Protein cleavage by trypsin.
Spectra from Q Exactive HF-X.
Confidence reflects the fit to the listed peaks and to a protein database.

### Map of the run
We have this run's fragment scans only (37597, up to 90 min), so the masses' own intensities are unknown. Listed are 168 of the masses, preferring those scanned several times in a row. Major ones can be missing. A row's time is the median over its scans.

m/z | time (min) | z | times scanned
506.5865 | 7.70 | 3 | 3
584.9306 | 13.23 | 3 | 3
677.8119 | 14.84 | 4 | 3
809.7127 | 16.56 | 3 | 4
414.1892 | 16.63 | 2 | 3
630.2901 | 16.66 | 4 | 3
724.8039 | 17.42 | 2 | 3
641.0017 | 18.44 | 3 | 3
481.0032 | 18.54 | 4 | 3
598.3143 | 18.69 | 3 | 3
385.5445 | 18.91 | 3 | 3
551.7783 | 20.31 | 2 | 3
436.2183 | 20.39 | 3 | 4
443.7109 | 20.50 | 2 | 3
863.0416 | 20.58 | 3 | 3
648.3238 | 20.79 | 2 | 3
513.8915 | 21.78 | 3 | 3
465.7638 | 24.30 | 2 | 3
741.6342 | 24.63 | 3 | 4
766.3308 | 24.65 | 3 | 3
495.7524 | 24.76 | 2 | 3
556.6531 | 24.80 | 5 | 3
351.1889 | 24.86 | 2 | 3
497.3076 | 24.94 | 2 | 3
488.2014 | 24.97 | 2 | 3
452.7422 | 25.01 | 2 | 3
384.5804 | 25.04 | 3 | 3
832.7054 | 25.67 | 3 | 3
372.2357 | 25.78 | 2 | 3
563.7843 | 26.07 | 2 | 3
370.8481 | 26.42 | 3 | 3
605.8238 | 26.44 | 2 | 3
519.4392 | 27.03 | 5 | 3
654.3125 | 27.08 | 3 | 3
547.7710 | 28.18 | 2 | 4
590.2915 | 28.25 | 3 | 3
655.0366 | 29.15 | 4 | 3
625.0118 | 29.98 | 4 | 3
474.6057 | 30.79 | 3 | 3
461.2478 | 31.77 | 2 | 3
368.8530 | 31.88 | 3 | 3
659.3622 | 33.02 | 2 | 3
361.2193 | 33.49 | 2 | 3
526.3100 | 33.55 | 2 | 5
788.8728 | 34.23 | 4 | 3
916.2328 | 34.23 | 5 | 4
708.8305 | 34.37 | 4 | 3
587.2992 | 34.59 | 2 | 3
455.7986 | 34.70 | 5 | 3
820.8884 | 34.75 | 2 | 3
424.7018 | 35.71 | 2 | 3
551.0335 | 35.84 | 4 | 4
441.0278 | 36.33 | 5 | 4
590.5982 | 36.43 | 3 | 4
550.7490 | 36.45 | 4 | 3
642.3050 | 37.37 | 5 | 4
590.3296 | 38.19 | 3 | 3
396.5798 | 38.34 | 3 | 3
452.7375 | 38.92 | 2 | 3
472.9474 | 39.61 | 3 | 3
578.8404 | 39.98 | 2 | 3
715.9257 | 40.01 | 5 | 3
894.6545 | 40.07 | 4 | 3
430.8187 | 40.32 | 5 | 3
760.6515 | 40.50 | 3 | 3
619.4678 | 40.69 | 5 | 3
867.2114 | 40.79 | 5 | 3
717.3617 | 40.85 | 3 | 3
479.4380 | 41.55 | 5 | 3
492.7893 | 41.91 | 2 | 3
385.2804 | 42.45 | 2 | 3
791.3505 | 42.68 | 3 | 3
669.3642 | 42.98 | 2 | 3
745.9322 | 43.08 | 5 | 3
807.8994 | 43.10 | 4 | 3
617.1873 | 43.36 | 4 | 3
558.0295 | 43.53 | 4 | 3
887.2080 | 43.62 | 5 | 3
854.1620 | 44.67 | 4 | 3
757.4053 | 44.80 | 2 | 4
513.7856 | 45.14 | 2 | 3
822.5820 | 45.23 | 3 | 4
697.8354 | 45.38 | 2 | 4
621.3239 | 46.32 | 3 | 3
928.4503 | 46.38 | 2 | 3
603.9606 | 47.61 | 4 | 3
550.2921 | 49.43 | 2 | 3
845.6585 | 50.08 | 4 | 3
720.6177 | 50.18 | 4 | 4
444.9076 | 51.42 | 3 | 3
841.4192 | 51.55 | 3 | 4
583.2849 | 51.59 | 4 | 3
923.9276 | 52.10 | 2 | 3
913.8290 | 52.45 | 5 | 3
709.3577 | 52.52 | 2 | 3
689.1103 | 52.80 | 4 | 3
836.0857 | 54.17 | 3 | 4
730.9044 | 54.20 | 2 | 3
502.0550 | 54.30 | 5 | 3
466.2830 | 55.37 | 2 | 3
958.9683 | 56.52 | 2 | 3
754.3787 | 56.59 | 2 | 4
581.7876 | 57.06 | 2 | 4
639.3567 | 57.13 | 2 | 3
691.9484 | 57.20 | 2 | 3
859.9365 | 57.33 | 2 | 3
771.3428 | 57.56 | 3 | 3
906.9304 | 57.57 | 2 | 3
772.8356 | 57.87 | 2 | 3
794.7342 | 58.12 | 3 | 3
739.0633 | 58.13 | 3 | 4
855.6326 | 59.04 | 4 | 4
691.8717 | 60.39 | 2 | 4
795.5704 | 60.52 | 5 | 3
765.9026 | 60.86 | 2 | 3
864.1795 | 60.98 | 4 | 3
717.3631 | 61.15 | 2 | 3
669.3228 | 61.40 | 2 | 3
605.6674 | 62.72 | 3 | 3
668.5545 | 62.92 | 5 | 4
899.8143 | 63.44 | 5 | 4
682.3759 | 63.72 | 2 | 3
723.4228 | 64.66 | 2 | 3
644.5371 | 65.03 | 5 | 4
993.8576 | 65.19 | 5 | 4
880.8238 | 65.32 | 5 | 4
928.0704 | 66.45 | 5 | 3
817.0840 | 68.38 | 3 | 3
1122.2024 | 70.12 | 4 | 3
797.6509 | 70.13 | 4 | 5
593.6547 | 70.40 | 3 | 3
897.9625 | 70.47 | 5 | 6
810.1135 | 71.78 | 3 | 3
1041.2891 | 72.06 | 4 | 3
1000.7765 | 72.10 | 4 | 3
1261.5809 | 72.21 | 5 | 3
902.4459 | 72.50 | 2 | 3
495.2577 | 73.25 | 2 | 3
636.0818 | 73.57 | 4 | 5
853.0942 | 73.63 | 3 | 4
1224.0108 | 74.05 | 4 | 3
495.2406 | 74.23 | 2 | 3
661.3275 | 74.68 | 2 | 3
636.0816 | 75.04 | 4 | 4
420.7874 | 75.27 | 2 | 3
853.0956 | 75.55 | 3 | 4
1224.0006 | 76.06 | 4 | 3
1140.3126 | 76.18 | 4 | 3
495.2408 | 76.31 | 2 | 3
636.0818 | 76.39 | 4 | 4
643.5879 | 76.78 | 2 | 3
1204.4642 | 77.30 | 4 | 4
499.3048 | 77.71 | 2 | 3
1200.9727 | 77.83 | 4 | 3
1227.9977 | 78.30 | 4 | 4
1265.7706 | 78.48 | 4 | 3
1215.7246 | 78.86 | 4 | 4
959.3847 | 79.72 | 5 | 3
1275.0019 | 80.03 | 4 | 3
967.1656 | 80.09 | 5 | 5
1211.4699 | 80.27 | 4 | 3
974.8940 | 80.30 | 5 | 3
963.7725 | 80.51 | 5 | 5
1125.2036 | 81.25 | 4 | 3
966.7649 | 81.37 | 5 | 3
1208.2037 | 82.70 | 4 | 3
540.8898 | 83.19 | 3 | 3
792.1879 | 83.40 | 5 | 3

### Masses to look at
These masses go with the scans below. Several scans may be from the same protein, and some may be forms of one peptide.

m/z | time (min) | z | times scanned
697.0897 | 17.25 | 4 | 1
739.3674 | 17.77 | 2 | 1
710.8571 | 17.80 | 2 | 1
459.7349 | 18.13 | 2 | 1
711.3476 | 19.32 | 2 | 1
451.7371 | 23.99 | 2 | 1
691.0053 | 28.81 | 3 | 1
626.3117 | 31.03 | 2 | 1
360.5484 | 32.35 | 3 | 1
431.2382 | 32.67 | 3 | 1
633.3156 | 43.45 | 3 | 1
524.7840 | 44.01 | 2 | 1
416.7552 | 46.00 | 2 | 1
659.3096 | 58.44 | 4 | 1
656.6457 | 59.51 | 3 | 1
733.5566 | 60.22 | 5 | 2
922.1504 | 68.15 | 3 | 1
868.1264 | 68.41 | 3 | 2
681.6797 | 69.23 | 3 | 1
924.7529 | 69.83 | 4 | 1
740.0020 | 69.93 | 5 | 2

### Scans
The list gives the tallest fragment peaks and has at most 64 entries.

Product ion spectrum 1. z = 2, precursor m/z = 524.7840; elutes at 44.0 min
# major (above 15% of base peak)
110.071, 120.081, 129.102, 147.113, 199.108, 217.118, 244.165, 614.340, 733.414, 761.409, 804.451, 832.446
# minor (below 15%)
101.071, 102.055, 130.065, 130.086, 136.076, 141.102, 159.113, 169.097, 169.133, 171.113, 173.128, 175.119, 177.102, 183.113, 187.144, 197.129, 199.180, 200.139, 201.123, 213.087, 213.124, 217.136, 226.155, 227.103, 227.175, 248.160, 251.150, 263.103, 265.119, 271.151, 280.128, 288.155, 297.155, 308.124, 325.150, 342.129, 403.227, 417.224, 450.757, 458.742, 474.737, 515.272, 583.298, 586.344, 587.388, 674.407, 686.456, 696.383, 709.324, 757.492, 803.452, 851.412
Fragment matches:
y2	217.12
y3	288.16
b2	271.15
b4	515.27
b5	614.34
b6	761.41
b7	832.45
y1-H2O	102.06
y2-H2O	199.11
a5	586.34
a6	733.41
a7	804.45
imm. F	120.08
ID: RNPFVFAPT
Estimated probability: 98%

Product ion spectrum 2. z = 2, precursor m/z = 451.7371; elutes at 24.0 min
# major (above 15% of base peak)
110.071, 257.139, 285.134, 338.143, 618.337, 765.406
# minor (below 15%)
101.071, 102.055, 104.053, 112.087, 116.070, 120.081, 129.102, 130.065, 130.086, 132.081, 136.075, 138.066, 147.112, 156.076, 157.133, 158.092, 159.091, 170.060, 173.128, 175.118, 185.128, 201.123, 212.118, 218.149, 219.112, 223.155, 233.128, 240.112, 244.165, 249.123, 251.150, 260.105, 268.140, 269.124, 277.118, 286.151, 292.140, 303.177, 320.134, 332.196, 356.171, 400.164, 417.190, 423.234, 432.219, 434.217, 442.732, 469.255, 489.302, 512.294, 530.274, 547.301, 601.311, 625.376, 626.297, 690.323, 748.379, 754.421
Fragment matches:
y1	175.12
y2	303.18
y3	434.22
y4	547.30
y5	618.34
y6	765.41
b2	285.13
b3	356.17
b4	469.26
y1-NH3	158.09
y2-NH3	286.15
y3-NH3	417.19
y4-NH3	530.27
y5-NH3	601.31
y6-NH3	748.38
a2	257.14
precursor-H2O²⁺	442.73
internal AL-CO	157.13
internal AL	185.13
internal FA	219.11
internal MQ	260.11
internal FAL	332.20
imm. Q	101.07
imm. M	104.05
imm. H	110.07
imm. R-NH3	112.09
imm. F	120.08
ID: HFALMQR
Estimated probability: 99%

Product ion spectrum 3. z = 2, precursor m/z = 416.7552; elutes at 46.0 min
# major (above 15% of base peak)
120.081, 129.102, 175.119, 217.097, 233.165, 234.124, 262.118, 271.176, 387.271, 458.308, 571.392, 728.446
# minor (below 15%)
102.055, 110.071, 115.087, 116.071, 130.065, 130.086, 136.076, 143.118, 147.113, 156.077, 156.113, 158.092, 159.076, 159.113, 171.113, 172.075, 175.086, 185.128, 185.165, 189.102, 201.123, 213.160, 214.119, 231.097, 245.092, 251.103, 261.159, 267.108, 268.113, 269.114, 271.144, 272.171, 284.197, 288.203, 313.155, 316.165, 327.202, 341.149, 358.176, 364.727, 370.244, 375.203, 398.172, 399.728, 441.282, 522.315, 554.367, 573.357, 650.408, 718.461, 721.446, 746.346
Fragment matches:
y1	175.12
y2	288.20
y3	387.27
y4	458.31
y5	571.39
y6	718.46
b2	262.12
b3	375.20
y1-NH3	158.09
y2-NH3	271.18
y3-NH3	370.24
y4-NH3	441.28
y5-NH3	554.37
b2-NH3	245.09
b3-NH3	358.18
a2	234.12
internal AV-CO	143.12
internal AV	171.11
internal LA	185.13
internal VL-CO	185.17
internal VL	213.16
internal FL-CO	233.17
internal FL	261.16
internal LAV	284.20
imm. F	120.08
ID: NFLAVLR
Estimated probability: 99%

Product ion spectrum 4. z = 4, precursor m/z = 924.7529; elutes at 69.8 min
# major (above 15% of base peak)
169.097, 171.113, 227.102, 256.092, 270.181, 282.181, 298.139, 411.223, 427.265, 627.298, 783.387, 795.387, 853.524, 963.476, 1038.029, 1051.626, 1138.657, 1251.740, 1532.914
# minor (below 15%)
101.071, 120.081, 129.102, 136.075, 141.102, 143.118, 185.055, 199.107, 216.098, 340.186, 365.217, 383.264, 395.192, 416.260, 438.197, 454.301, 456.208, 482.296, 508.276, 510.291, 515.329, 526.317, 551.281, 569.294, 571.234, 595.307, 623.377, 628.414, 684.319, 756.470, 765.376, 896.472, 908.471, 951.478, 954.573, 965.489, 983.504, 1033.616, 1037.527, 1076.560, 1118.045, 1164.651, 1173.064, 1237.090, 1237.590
Fragment matches:
y3	416.26
y4	515.33
y5	628.41
y7	756.47
y8	853.52
y8²⁺	427.27
y9	954.57
y10	1051.63
y10²⁺	526.32
y11	1138.66
y12	1251.74
y15	1532.91
b6	571.23
b7	684.32
b8	783.39
b9	896.47
b10	983.50
y10-H2O	1033.62
b2-H2O	185.06
b3-H2O	256.09
b8-H2O	765.38
b10-H2O	965.49
internal AP-CO	141.10
internal AP	169.10
internal PT-CO	171.11
internal PT	199.11
internal PE	227.10
internal LPA	282.18
internal PAE	298.14
internal PEL	340.19
internal PAPE	395.19
internal PAEL	411.22
internal LVQL	454.30
internal PAILS	482.30
internal PAPEL	508.28
internal PAELV	510.29
internal PAPELS	595.31
internal PAELVL	623.38
internal PELSAE	627.30
imm. Q	101.07
ID: DSAPAELVLSDGTLPAPELSAEPAILSPTPGALVQLR
Estimated probability: 90%

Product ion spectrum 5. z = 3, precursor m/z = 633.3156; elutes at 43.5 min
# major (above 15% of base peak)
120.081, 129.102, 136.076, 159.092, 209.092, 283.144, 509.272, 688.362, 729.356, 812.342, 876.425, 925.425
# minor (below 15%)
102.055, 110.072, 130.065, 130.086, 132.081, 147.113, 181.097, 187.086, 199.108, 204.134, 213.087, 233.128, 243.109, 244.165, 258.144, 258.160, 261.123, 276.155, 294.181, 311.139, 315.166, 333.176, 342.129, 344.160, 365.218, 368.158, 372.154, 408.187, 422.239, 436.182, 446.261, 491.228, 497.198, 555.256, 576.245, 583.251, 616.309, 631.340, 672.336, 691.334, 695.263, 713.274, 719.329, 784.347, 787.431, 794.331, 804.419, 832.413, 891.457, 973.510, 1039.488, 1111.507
Fragment matches:
y1	147.11
y2	204.13
y3	333.18
y4	446.26
y6	631.34
y7	688.36
y8	787.43
y9	973.51
b3	368.16
b4	497.20
b6	713.27
b7	812.34
b8	925.43
b9	1111.51
y1-H2O	129.10
y1-NH3	130.09
y3-H2O	315.17
b2-H2O	213.09
b6-H2O	695.26
b7-H2O	794.33
a7	784.35
internal GNA	243.11
imm. E	102.06
imm. H	110.07
imm. W	159.09
ID: TEHESEVLWVGNAIEGK
Estimated probability: 99%
Likely co-fragmented peptide: EPYFGYSGAFK, charge 2, m/z 633.30; its peaks: y2 294.18, y3 365.22, y4 422.24, y5 509.27, y6 672.34, y7 729.36, y8 876.43, y9 1039.49

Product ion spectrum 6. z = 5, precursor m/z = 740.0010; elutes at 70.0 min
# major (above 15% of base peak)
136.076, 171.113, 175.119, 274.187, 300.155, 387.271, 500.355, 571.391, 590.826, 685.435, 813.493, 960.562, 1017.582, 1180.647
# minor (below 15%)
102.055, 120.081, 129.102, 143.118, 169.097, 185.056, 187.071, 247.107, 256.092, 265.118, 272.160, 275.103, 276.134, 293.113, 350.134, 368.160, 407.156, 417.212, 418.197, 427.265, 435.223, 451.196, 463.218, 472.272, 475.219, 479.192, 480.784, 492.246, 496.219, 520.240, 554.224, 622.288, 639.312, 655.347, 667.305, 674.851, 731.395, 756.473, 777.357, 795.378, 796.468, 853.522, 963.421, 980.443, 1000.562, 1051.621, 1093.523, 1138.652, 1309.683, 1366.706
Same neutral mass as scan 4, at another charge and at about the same time. Shared peaks include scan 4's y7, y8, y8²⁺, y10 and y11.
Fragment matches:
y1	175.12
y7	756.47
y8	853.52
y8²⁺	427.27
y10	1051.62
y11	1138.65
b2-H2O	185.06
b3-H2O	256.09
imm. E	102.06
ID: DSAPAELVLSDGTLPAPELSAEPAILSPTPGALVQLR
Estimated probability: 60%
Likely co-fragmented peptide: LGEYGFQNALIVR, charge 2, m/z 740.40; its peaks: b2 171.11, y2 274.19, b3 300.16, y3 387.27, b4 463.22, y4 500.36, b5 520.24, y5 571.39, b6 667.31, y6 685.44, y7 813.49, y8 960.56, b9 980.44, y9 1017.58, b10 1093.52, y10 1180.65, y11 1309.68, y12 1366.71

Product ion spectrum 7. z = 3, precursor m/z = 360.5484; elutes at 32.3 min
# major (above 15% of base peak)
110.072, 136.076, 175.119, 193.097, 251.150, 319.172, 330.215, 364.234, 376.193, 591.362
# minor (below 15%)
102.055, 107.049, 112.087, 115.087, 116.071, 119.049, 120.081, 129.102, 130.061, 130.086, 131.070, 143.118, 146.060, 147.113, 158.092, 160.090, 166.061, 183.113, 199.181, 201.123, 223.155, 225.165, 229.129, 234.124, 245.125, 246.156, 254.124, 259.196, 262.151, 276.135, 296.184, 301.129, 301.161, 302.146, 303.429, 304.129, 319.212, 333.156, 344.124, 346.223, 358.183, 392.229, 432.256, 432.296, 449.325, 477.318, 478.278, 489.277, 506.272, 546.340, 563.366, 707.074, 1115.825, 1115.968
Fragment matches:
y1	175.12
y2	262.15
y3	319.17
y3²⁺	160.09
y4	376.19
y5	489.28
b2	251.15
b3	364.23
b4	477.32
b5	591.36
b5²⁺	296.18
y1-NH3	158.09
y2-NH3	245.13
y3-H2O	301.16
y3-NH3	302.15
y4-H2O	358.18
b3-H2O	346.22
a2	223.16
a4	449.33
a5	563.37
internal HLLN	478.28
imm. H	110.07
imm. R-NH3	112.09
ID: LHLLNLGGSR
Estimated probability: 99%

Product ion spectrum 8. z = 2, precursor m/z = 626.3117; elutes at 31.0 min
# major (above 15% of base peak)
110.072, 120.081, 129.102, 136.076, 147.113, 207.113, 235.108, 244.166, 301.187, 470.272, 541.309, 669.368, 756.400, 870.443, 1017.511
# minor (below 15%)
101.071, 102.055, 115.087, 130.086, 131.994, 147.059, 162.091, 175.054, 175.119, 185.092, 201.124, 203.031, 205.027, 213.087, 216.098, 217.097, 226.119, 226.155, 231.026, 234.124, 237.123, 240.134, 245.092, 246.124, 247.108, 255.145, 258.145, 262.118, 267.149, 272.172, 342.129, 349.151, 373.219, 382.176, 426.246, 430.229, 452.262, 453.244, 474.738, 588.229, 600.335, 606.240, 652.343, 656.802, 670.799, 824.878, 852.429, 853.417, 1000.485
Fragment matches:
y1	175.12
y2	272.17
y3	373.22
y4	470.27
y5	541.31
y6	669.37
y7	756.40
y8	870.44
y9	1017.51
b2	235.11
b3	382.18
y2-NH3	255.15
y4-H2O	452.26
y4-NH3	453.24
y6-NH3	652.34
y8-H2O	852.43
y8-NH3	853.42
y9-NH3	1000.49
b2-H2O	217.10
a2	207.11
internal SQ	216.10
internal FN-CO	234.12
internal FN	262.12
internal FNS	349.15
imm. Q	101.07
imm. F	120.08
ID: SFFNSQAPTPR
Estimated probability: 99%

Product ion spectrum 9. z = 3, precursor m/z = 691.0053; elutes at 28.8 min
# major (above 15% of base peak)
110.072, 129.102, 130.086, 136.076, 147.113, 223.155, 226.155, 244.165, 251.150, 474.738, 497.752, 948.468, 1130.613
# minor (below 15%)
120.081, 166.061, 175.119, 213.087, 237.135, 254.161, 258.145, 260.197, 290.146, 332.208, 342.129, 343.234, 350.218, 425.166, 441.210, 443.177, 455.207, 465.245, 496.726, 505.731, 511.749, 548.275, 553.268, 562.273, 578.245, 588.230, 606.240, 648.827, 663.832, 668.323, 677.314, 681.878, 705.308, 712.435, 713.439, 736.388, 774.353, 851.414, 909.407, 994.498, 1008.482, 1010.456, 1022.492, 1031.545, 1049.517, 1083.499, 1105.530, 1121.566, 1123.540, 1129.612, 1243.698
Fragment matches:
y1	175.12
y9	948.47
y9²⁺	474.74
y10	1049.52
y13²⁺	668.32
b11	1022.49
b12	1123.54
y7-NH3	705.31
b12-H2O	1105.53
ID: GPGQELPGASQTLP(+15.99)GTSSSQR
Estimated probability: 35%

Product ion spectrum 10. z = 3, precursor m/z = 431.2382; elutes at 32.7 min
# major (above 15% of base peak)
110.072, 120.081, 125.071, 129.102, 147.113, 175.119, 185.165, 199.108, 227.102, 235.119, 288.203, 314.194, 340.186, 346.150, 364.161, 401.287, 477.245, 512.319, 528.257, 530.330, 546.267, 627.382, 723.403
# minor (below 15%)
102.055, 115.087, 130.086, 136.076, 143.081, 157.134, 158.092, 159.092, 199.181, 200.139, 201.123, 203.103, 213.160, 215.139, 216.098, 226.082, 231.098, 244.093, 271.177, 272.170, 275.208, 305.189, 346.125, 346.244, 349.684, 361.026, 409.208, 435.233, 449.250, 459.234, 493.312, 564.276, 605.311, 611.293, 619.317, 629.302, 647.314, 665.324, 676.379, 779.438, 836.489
Fragment matches:
y1	175.12
y2	288.20
y3	401.29
y4	530.33
y5	627.38
y5²⁺	314.19
b2	235.12
b3	364.16
b4	477.25
b5	564.28
b6	665.32
y1-NH3	158.09
y2-NH3	271.18
y4-H2O	512.32
y5-H2O²⁺	305.19
b3-H2O	346.15
b4-H2O	459.23
b5-H2O	546.27
b6-H2O	647.31
a4	449.25
internal TP	199.11
internal LS	201.12
internal PE	227.10
internal PEL	340.19
imm. E	102.06
imm. H	110.07
ID: HPELSTPELLR
Estimated probability: 99%

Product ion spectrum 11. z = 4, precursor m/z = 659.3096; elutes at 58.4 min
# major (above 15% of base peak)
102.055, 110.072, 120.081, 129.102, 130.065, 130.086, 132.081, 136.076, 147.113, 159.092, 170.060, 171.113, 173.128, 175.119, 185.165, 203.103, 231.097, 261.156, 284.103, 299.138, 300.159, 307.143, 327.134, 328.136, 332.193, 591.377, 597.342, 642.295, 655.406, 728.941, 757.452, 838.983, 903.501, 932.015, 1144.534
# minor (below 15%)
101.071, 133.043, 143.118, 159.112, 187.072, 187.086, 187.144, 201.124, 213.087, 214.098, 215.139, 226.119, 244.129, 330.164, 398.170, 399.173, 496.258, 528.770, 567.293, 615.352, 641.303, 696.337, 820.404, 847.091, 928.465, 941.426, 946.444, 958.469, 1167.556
Fragment matches:
y1	147.11
y2	307.14
y4	567.29
y5	696.34
y7	958.47
y9	1144.53
y10²⁺	641.30
y18²⁺	1167.56
y1-H2O	129.10
y1-NH3	130.09
b2-NH3	284.10
imm. E	102.06
imm. H	110.07
imm. F	120.08
imm. C(cam)	133.04
imm. Y	136.08
imm. W	159.09
ID: WNFDNRPYIFHGEYVEFLC(+57.02)K
Estimated probability: 90%

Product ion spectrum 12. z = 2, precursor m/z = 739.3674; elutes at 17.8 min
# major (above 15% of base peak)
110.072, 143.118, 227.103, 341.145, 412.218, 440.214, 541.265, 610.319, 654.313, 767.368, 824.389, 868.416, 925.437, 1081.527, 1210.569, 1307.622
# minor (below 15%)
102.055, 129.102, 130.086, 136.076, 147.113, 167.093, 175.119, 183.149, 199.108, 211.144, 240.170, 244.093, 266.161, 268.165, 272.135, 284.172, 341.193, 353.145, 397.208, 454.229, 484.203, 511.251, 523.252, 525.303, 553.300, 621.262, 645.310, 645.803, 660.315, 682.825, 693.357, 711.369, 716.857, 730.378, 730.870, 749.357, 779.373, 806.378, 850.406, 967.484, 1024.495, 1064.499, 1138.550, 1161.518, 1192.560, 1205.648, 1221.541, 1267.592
Fragment matches:
y1	147.11
y2	284.17
y6	767.37
y7	868.42
y8	967.48
y9	1081.53
y10	1210.57
y11	1307.62
y11²⁺	654.31
b2	268.17
b3	397.21
b4	511.25
b5	610.32
b6	711.37
y1-H2O	129.10
y1-NH3	130.09
y2-H2O	266.16
y6-H2O	749.36
y7-H2O	850.41
y9-NH3	1064.50
y10-H2O	1192.56
y11-H2O²⁺	645.31
y11-NH3²⁺	645.80
b6-H2O	693.36
a1	143.12
a2	240.17
internal TP	199.11
internal PE	227.10
internal EN	244.09
internal PEN	341.15
internal NVTP	412.22
internal PENV	440.21
internal PEEQ	484.20
internal PENVT	541.27
internal PEEQH	621.26
imm. E	102.06
imm. H	110.07
ID: (+57.02)-LPENVTPEEQHK
Estimated probability: 85%

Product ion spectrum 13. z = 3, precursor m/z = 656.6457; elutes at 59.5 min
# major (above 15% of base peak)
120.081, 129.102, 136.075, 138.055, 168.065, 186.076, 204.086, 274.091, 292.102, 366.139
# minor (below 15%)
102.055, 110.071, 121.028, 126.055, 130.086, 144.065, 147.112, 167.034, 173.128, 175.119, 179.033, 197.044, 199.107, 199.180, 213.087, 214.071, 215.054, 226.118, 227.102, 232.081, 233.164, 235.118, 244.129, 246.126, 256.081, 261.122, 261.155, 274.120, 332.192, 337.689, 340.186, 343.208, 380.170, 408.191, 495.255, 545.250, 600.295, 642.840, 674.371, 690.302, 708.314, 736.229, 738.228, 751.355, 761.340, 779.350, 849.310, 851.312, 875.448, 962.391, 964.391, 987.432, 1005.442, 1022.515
Fragment matches:
y1	175.12
y3	343.21
y6	674.37
y6²⁺	337.69
y9	875.45
y10	1022.52
imm. H	110.07
imm. F	120.08
ID: DDDTLLC(+57.02)LFGGSPPHPAR
Estimated probability: 90%

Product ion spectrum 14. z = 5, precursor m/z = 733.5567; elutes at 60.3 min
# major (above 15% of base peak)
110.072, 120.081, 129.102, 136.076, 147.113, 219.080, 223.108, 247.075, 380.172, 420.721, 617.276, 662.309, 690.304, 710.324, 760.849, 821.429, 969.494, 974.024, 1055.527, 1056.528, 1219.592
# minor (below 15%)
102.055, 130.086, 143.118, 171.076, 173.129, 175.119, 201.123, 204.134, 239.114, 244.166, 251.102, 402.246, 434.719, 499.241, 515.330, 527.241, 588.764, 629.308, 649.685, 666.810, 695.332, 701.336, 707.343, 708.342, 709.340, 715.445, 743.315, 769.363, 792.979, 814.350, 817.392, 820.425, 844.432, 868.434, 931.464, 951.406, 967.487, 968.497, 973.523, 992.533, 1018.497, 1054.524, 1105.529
Fragment matches:
y1	175.12
y6	743.32
y7	814.35
y8	951.41
y10²⁺	588.76
y11²⁺	617.28
y12²⁺	666.81
y13²⁺	710.32
y14²⁺	760.85
y15²⁺	817.39
imm. E	102.06
imm. H	110.07
imm. Y	136.08
ID: AGEEEPLAVAWSTHGPADLVLTSVGPQHAGTYSC(+57.02)R
Estimated probability: 90%
Likely co-fragmented peptide: DMYSFLQDM(+15.99)GLK, charge 2, m/z 732.33; its peaks: y1 147.11, b2 247.08, y6 707.34, y7 820.43, y8 967.49, y9 1054.52

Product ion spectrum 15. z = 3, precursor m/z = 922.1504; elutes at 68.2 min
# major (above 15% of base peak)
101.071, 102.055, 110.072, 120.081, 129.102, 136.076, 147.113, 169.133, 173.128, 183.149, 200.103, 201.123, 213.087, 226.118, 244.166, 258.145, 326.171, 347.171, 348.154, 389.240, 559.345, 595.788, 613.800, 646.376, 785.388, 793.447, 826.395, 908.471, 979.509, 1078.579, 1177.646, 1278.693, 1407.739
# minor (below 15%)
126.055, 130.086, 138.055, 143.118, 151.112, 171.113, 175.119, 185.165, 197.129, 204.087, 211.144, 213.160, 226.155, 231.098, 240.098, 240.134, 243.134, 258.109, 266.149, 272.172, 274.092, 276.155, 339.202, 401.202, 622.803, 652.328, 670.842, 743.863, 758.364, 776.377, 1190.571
Fragment matches:
y1	147.11
y2	276.16
y3	389.24
y5	559.35
y6	646.38
y7	793.45
y8	908.47
y9	979.51
y10	1078.58
y11	1177.65
y12	1278.69
y13	1407.74
b9²⁺	622.80
b11²⁺	743.86
y1-H2O	129.10
y1-NH3	130.09
y2-H2O	258.15
b2-H2O	401.20
b9-H2O²⁺	613.80
b12-H2O²⁺	785.39
a1	101.07
internal VA-CO	143.12
internal VA	171.11
internal TV-CO	173.13
internal TV	201.12
internal TE-H2O	213.09
internal PQ	226.12
internal TE	231.10
internal EQ-H2O	240.10
internal LE	243.13
internal EQ	258.11
internal PQI	339.20
imm. E	102.06
imm. F	120.08
ID: QK(+162.05)PQITEEQLETVVADFSGLLEK
Estimated probability: 80%

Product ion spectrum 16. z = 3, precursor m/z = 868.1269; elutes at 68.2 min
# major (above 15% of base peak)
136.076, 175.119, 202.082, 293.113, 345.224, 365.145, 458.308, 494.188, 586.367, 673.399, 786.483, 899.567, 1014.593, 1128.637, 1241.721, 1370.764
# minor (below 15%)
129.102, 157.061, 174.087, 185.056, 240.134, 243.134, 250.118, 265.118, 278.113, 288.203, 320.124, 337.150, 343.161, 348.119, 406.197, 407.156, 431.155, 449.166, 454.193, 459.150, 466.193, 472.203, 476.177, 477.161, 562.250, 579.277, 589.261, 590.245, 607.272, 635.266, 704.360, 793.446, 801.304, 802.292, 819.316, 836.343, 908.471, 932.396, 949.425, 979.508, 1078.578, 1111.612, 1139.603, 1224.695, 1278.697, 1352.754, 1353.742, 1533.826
Fragment matches:
y7	793.45
y8	908.47
y9	979.51
y10	1078.58
y12	1278.70
y1-H2O	129.10
b2-NH3	240.13
ID: QKPQITEEQLETVVADFSGLLEK
Estimated probability: 90%
Likely co-fragmented peptide: SNYELNDILSQLGIR, charge 2, m/z 867.95; its peaks: y1 175.12, b2 202.08, y2 288.20, y3 345.22, b3 365.15, y4 458.31, b4 494.19, y5 586.37, b5 607.27, y6 673.40, y7 786.48, b7 836.34, y8 899.57, b8 949.43, y9 1014.59, y10 1128.64, y11 1241.72, y12 1370.76, y13 1533.83

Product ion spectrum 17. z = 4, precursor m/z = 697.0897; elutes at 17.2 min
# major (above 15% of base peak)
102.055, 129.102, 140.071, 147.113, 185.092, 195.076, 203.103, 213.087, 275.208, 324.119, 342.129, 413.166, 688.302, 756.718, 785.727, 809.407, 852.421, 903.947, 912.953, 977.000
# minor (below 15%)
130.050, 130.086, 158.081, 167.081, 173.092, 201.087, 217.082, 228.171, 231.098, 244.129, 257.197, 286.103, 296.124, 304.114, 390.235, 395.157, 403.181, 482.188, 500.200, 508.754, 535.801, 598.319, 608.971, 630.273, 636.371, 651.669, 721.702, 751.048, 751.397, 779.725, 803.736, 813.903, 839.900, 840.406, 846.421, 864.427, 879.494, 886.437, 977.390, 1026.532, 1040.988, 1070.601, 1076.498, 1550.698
Fragment matches:
y1	147.11
y2	275.21
y3	390.24
y5	636.37
y6	751.40
y7	879.49
y10²⁺	598.32
y14²⁺	813.90
y15²⁺	864.43
y16²⁺	912.95
y16³⁺	608.97
y17²⁺	977.00
y17³⁺	651.67
y18²⁺	1026.53
y20³⁺	756.72
y21³⁺	785.73
y22³⁺	809.41
y23³⁺	852.42
b2	231.10
y1-H2O	129.10
y1-NH3	130.09
y2-H2O	257.20
y16-H2O²⁺	903.95
b2-H2O	213.09
b3-H2O	342.13
b4-H2O	413.17
b5-H2O	500.20
a1	102.06
a2	203.10
internal EA-CO	173.09
internal EA	201.09
internal SE	217.08
internal VK	228.17
internal KD	244.13
internal SSE-H2O	286.10
internal SSE	304.11
internal SSEV	403.18
internal PTSTQD	630.27
ID: ETEASSEVKPTSTQDTSQKDFVDKK
Estimated probability: 99%

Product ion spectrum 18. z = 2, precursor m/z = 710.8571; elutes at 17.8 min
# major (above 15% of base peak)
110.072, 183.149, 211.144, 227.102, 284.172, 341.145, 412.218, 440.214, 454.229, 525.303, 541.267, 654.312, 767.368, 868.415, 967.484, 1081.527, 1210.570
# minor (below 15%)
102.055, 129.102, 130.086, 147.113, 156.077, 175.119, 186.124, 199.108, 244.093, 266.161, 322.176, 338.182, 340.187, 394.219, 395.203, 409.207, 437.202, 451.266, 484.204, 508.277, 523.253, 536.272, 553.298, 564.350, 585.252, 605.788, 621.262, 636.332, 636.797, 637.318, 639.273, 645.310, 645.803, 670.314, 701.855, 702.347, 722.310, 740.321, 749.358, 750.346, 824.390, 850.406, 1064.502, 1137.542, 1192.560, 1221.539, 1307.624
Compared with scan 12, this peptide measures about 57.02 Da lighter. Recurring here: that scan's y2, y6, y7, y8, y9, y10, y11 and y11²⁺. Shifted by that mass: that scan's b2 to 211.14, b3 to 340.19, b4 to 454.23, b5 to 553.30.
Fragment matches:
y1	147.11
y2	284.17
y4	541.27
y5	670.31
y6	767.37
y7	868.42
y8	967.48
y9	1081.53
y10	1210.57
y10²⁺	605.79
y11	1307.62
y11²⁺	654.31
b2	211.14
b3	340.19
b4	454.23
b5	553.30
b10	1137.54
y1-H2O	129.10
y1-NH3	130.09
y2-H2O	266.16
y3-H2O	394.22
y3-NH3	395.20
y6-H2O	749.36
y6-NH3	750.35
y7-H2O	850.41
y9-NH3	1064.50
y10-H2O	1192.56
y11-H2O²⁺	645.31
y11-NH3²⁺	645.80
b3-H2O	322.18
b4-NH3	437.20
b5-NH3	536.27
b6-H2O	636.33
b6-NH3	637.32
a2	183.15
a5	525.30
precursor-H2O²⁺	701.86
precursor-NH3²⁺	702.35
internal TP	199.11
internal PE	227.10
internal EN	244.09
internal PEN	341.15
internal NVTP	412.22
internal PENV	440.21
internal PEEQ	484.20
internal PEEQH	621.26
imm. E	102.06
imm. H	110.07
ID: LPENVTPEEQHK
Estimated probability: 99%

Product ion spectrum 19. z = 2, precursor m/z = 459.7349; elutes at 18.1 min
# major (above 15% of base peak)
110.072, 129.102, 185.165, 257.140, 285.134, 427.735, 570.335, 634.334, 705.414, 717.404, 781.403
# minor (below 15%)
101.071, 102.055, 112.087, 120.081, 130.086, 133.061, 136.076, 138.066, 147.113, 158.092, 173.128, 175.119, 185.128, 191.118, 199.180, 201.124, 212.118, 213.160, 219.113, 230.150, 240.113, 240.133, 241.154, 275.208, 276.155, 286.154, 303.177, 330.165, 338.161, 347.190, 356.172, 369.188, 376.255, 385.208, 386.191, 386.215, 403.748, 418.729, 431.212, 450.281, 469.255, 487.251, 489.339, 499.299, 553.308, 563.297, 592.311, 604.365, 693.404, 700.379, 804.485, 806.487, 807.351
Against scan 2, this peptide measures about 16.00 Da heavier. Recurring here: that scan's b2, b3, b4, y1 and y2. Moved by the same mass: that scan's y4 to 563.30, y5 to 634.33, y6 to 781.40.
Fragment matches:
y1	175.12
y2	303.18
y4	563.30
y5	634.33
y6	781.40
b2	285.13
b3	356.17
b4	469.26
y1-NH3	158.09
y2-NH3	286.15
y3-CH4SO	386.22
y4-CH4SO	499.30
y5-CH4SO	570.34
y6-CH4SO	717.40
b3-H2O	338.16
a2	257.14
precursor-CH4SO²⁺	427.74
internal AL	185.13
internal FA-CO	191.12
internal FA	219.11
imm. Q	101.07
imm. H	110.07
imm. R-NH3	112.09
imm. F	120.08
ID: HFALM(+15.99)QR
Estimated probability: 99%

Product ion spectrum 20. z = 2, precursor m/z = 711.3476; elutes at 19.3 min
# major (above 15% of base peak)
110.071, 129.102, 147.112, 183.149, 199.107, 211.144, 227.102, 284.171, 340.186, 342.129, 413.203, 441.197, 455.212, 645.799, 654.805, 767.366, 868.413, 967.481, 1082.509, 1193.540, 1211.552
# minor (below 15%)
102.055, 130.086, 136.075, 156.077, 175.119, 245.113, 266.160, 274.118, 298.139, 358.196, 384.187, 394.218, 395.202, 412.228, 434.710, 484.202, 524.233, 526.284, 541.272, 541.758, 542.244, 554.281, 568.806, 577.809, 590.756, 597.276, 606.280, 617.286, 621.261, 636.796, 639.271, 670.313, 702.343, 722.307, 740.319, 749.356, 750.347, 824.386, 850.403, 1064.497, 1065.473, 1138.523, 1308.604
Against scan 18, the neutral mass is about 0.98 Da heavier. Recurring here: scan 18's b3, y1, y2, y4, y5, y6, y7 and y8. Moved by the same mass: that scan's b4 to 455.21, b5 to 554.28, b10 to 1138.52, y9 to 1082.51, y10 to 1211.55.
Fragment matches:
y1	147.11
y2	284.17
y3	412.23
y4	541.27
y5	670.31
y6	767.37
y6²⁺	384.19
y7	868.41
y7²⁺	434.71
y8	967.48
y9	1082.51
y9²⁺	541.76
y10	1211.55
y10²⁺	606.28
y11	1308.60
y11²⁺	654.81
b2	211.14
b3	340.19
b4	455.21
b5	554.28
b10	1138.52
y1-H2O	129.10
y1-NH3	130.09
y2-H2O	266.16
y3-H2O	394.22
y3-NH3	395.20
y6-H2O	749.36
y6-NH3	750.35
y7-H2O	850.40
y9-H2O	1064.50
y9-NH3	1065.47
y10-H2O	1193.54
y10-H2O²⁺	597.28
y11-H2O²⁺	645.80
a2	183.15
a5	526.28
precursor-H2O²⁺	702.34
internal TP	199.11
internal PE	227.10
internal PEN(+0.98)	342.13
internal N(+0.98)VTP	413.20
internal PEN(+0.98)V	441.20
internal PEEQ	484.20
internal PEN(+0.98)VT	542.24
internal PEEQH	621.26
imm. E	102.06
imm. H	110.07
ID: LPEN(+0.98)VTPEEQHK
Estimated probability: 99%

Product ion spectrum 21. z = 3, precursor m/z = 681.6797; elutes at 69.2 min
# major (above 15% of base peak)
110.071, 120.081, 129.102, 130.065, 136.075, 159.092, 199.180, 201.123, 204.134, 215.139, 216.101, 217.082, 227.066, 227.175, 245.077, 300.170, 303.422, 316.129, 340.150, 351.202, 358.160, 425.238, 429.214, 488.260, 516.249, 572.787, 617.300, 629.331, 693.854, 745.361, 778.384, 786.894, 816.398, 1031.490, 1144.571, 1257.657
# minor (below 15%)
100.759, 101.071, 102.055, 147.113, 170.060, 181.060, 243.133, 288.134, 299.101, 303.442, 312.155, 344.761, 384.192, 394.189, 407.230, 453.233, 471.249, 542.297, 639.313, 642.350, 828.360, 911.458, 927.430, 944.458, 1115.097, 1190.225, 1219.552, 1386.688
Fragment matches:
y1	147.11
y2	204.13
y3	351.20
y4	488.26
y5	617.30
y6	745.36
y7	816.40
y8	944.46
y9	1031.49
y9²⁺	516.25
y10	1144.57
y10²⁺	572.79
y11	1257.66
y11²⁺	629.33
y12	1386.69
y12²⁺	693.85
y13²⁺	786.89
b2	245.08
b3	358.16
b4	471.25
y1-H2O	129.10
y8-NH3	927.43
y13-NH3²⁺	778.38
b2-H2O	227.07
b3-H2O	340.15
b4-H2O	453.23
b5-H2O	639.31
a1	102.06
a2	217.08
internal LI-CO	199.18
internal LS	201.12
internal EL-CO	215.14
internal LI	227.18
internal EL	243.13
internal WE-CO	288.13
internal IW	300.17
internal WE	316.13
internal IWE	429.21
internal LIWE	542.30
imm. Q	101.07
imm. H	110.07
imm. F	120.08
imm. W	159.09
ID: EDLIWELLSQAQEHFGK
Estimated probability: 99%

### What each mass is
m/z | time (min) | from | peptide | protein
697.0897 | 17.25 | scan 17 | ETEASSEVKPTSTQDTSQKDFVDKK | -
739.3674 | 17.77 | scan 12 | (+57.02)-LPENVTPEEQHK | -
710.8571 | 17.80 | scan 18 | LPENVTPEEQHK | -
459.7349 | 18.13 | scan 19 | HFALM(+15.99)QR | -
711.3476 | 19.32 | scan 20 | LPEN(+0.98)VTPEEQHK | -
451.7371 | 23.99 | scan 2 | HFALMQR | -
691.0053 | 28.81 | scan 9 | GPGQELPGASQTLP(+15.99)GTSSSQR (only a guess) | -
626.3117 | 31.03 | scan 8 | SFFNSQAPTPR | -
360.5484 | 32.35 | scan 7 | LHLLNLGGSR | -
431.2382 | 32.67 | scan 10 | HPELSTPELLR | -
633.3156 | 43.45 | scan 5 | TEHESEVLWVGNAIEGK | -
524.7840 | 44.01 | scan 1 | RNPFVFAPT | AFM
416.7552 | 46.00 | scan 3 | NFLAVLR | -
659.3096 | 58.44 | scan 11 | WNFDNRPYIFHGEYVEFLC(+57.02)K | -
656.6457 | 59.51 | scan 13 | DDDTLLC(+57.02)LFGGSPPHPAR | -
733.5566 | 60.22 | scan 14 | AGEEEPLAVAWSTHGPADLVLTSVGPQHAGTYSC(+57.02)R | -
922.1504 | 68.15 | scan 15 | QK(+162.05)PQITEEQLETVVADFSGLLEK (uncertain) | -
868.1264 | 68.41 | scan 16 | QKPQITEEQLETVVADFSGLLEK | -
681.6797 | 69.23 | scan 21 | EDLIWELLSQAQEHFGK | -
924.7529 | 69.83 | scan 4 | DSAPAELVLSDGTLPAPELSAEPAILSPTPGALVQLR | -
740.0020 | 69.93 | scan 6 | DSAPAELVLSDGTLPAPELSAEPAILSPTPGALVQLR (uncertain) | -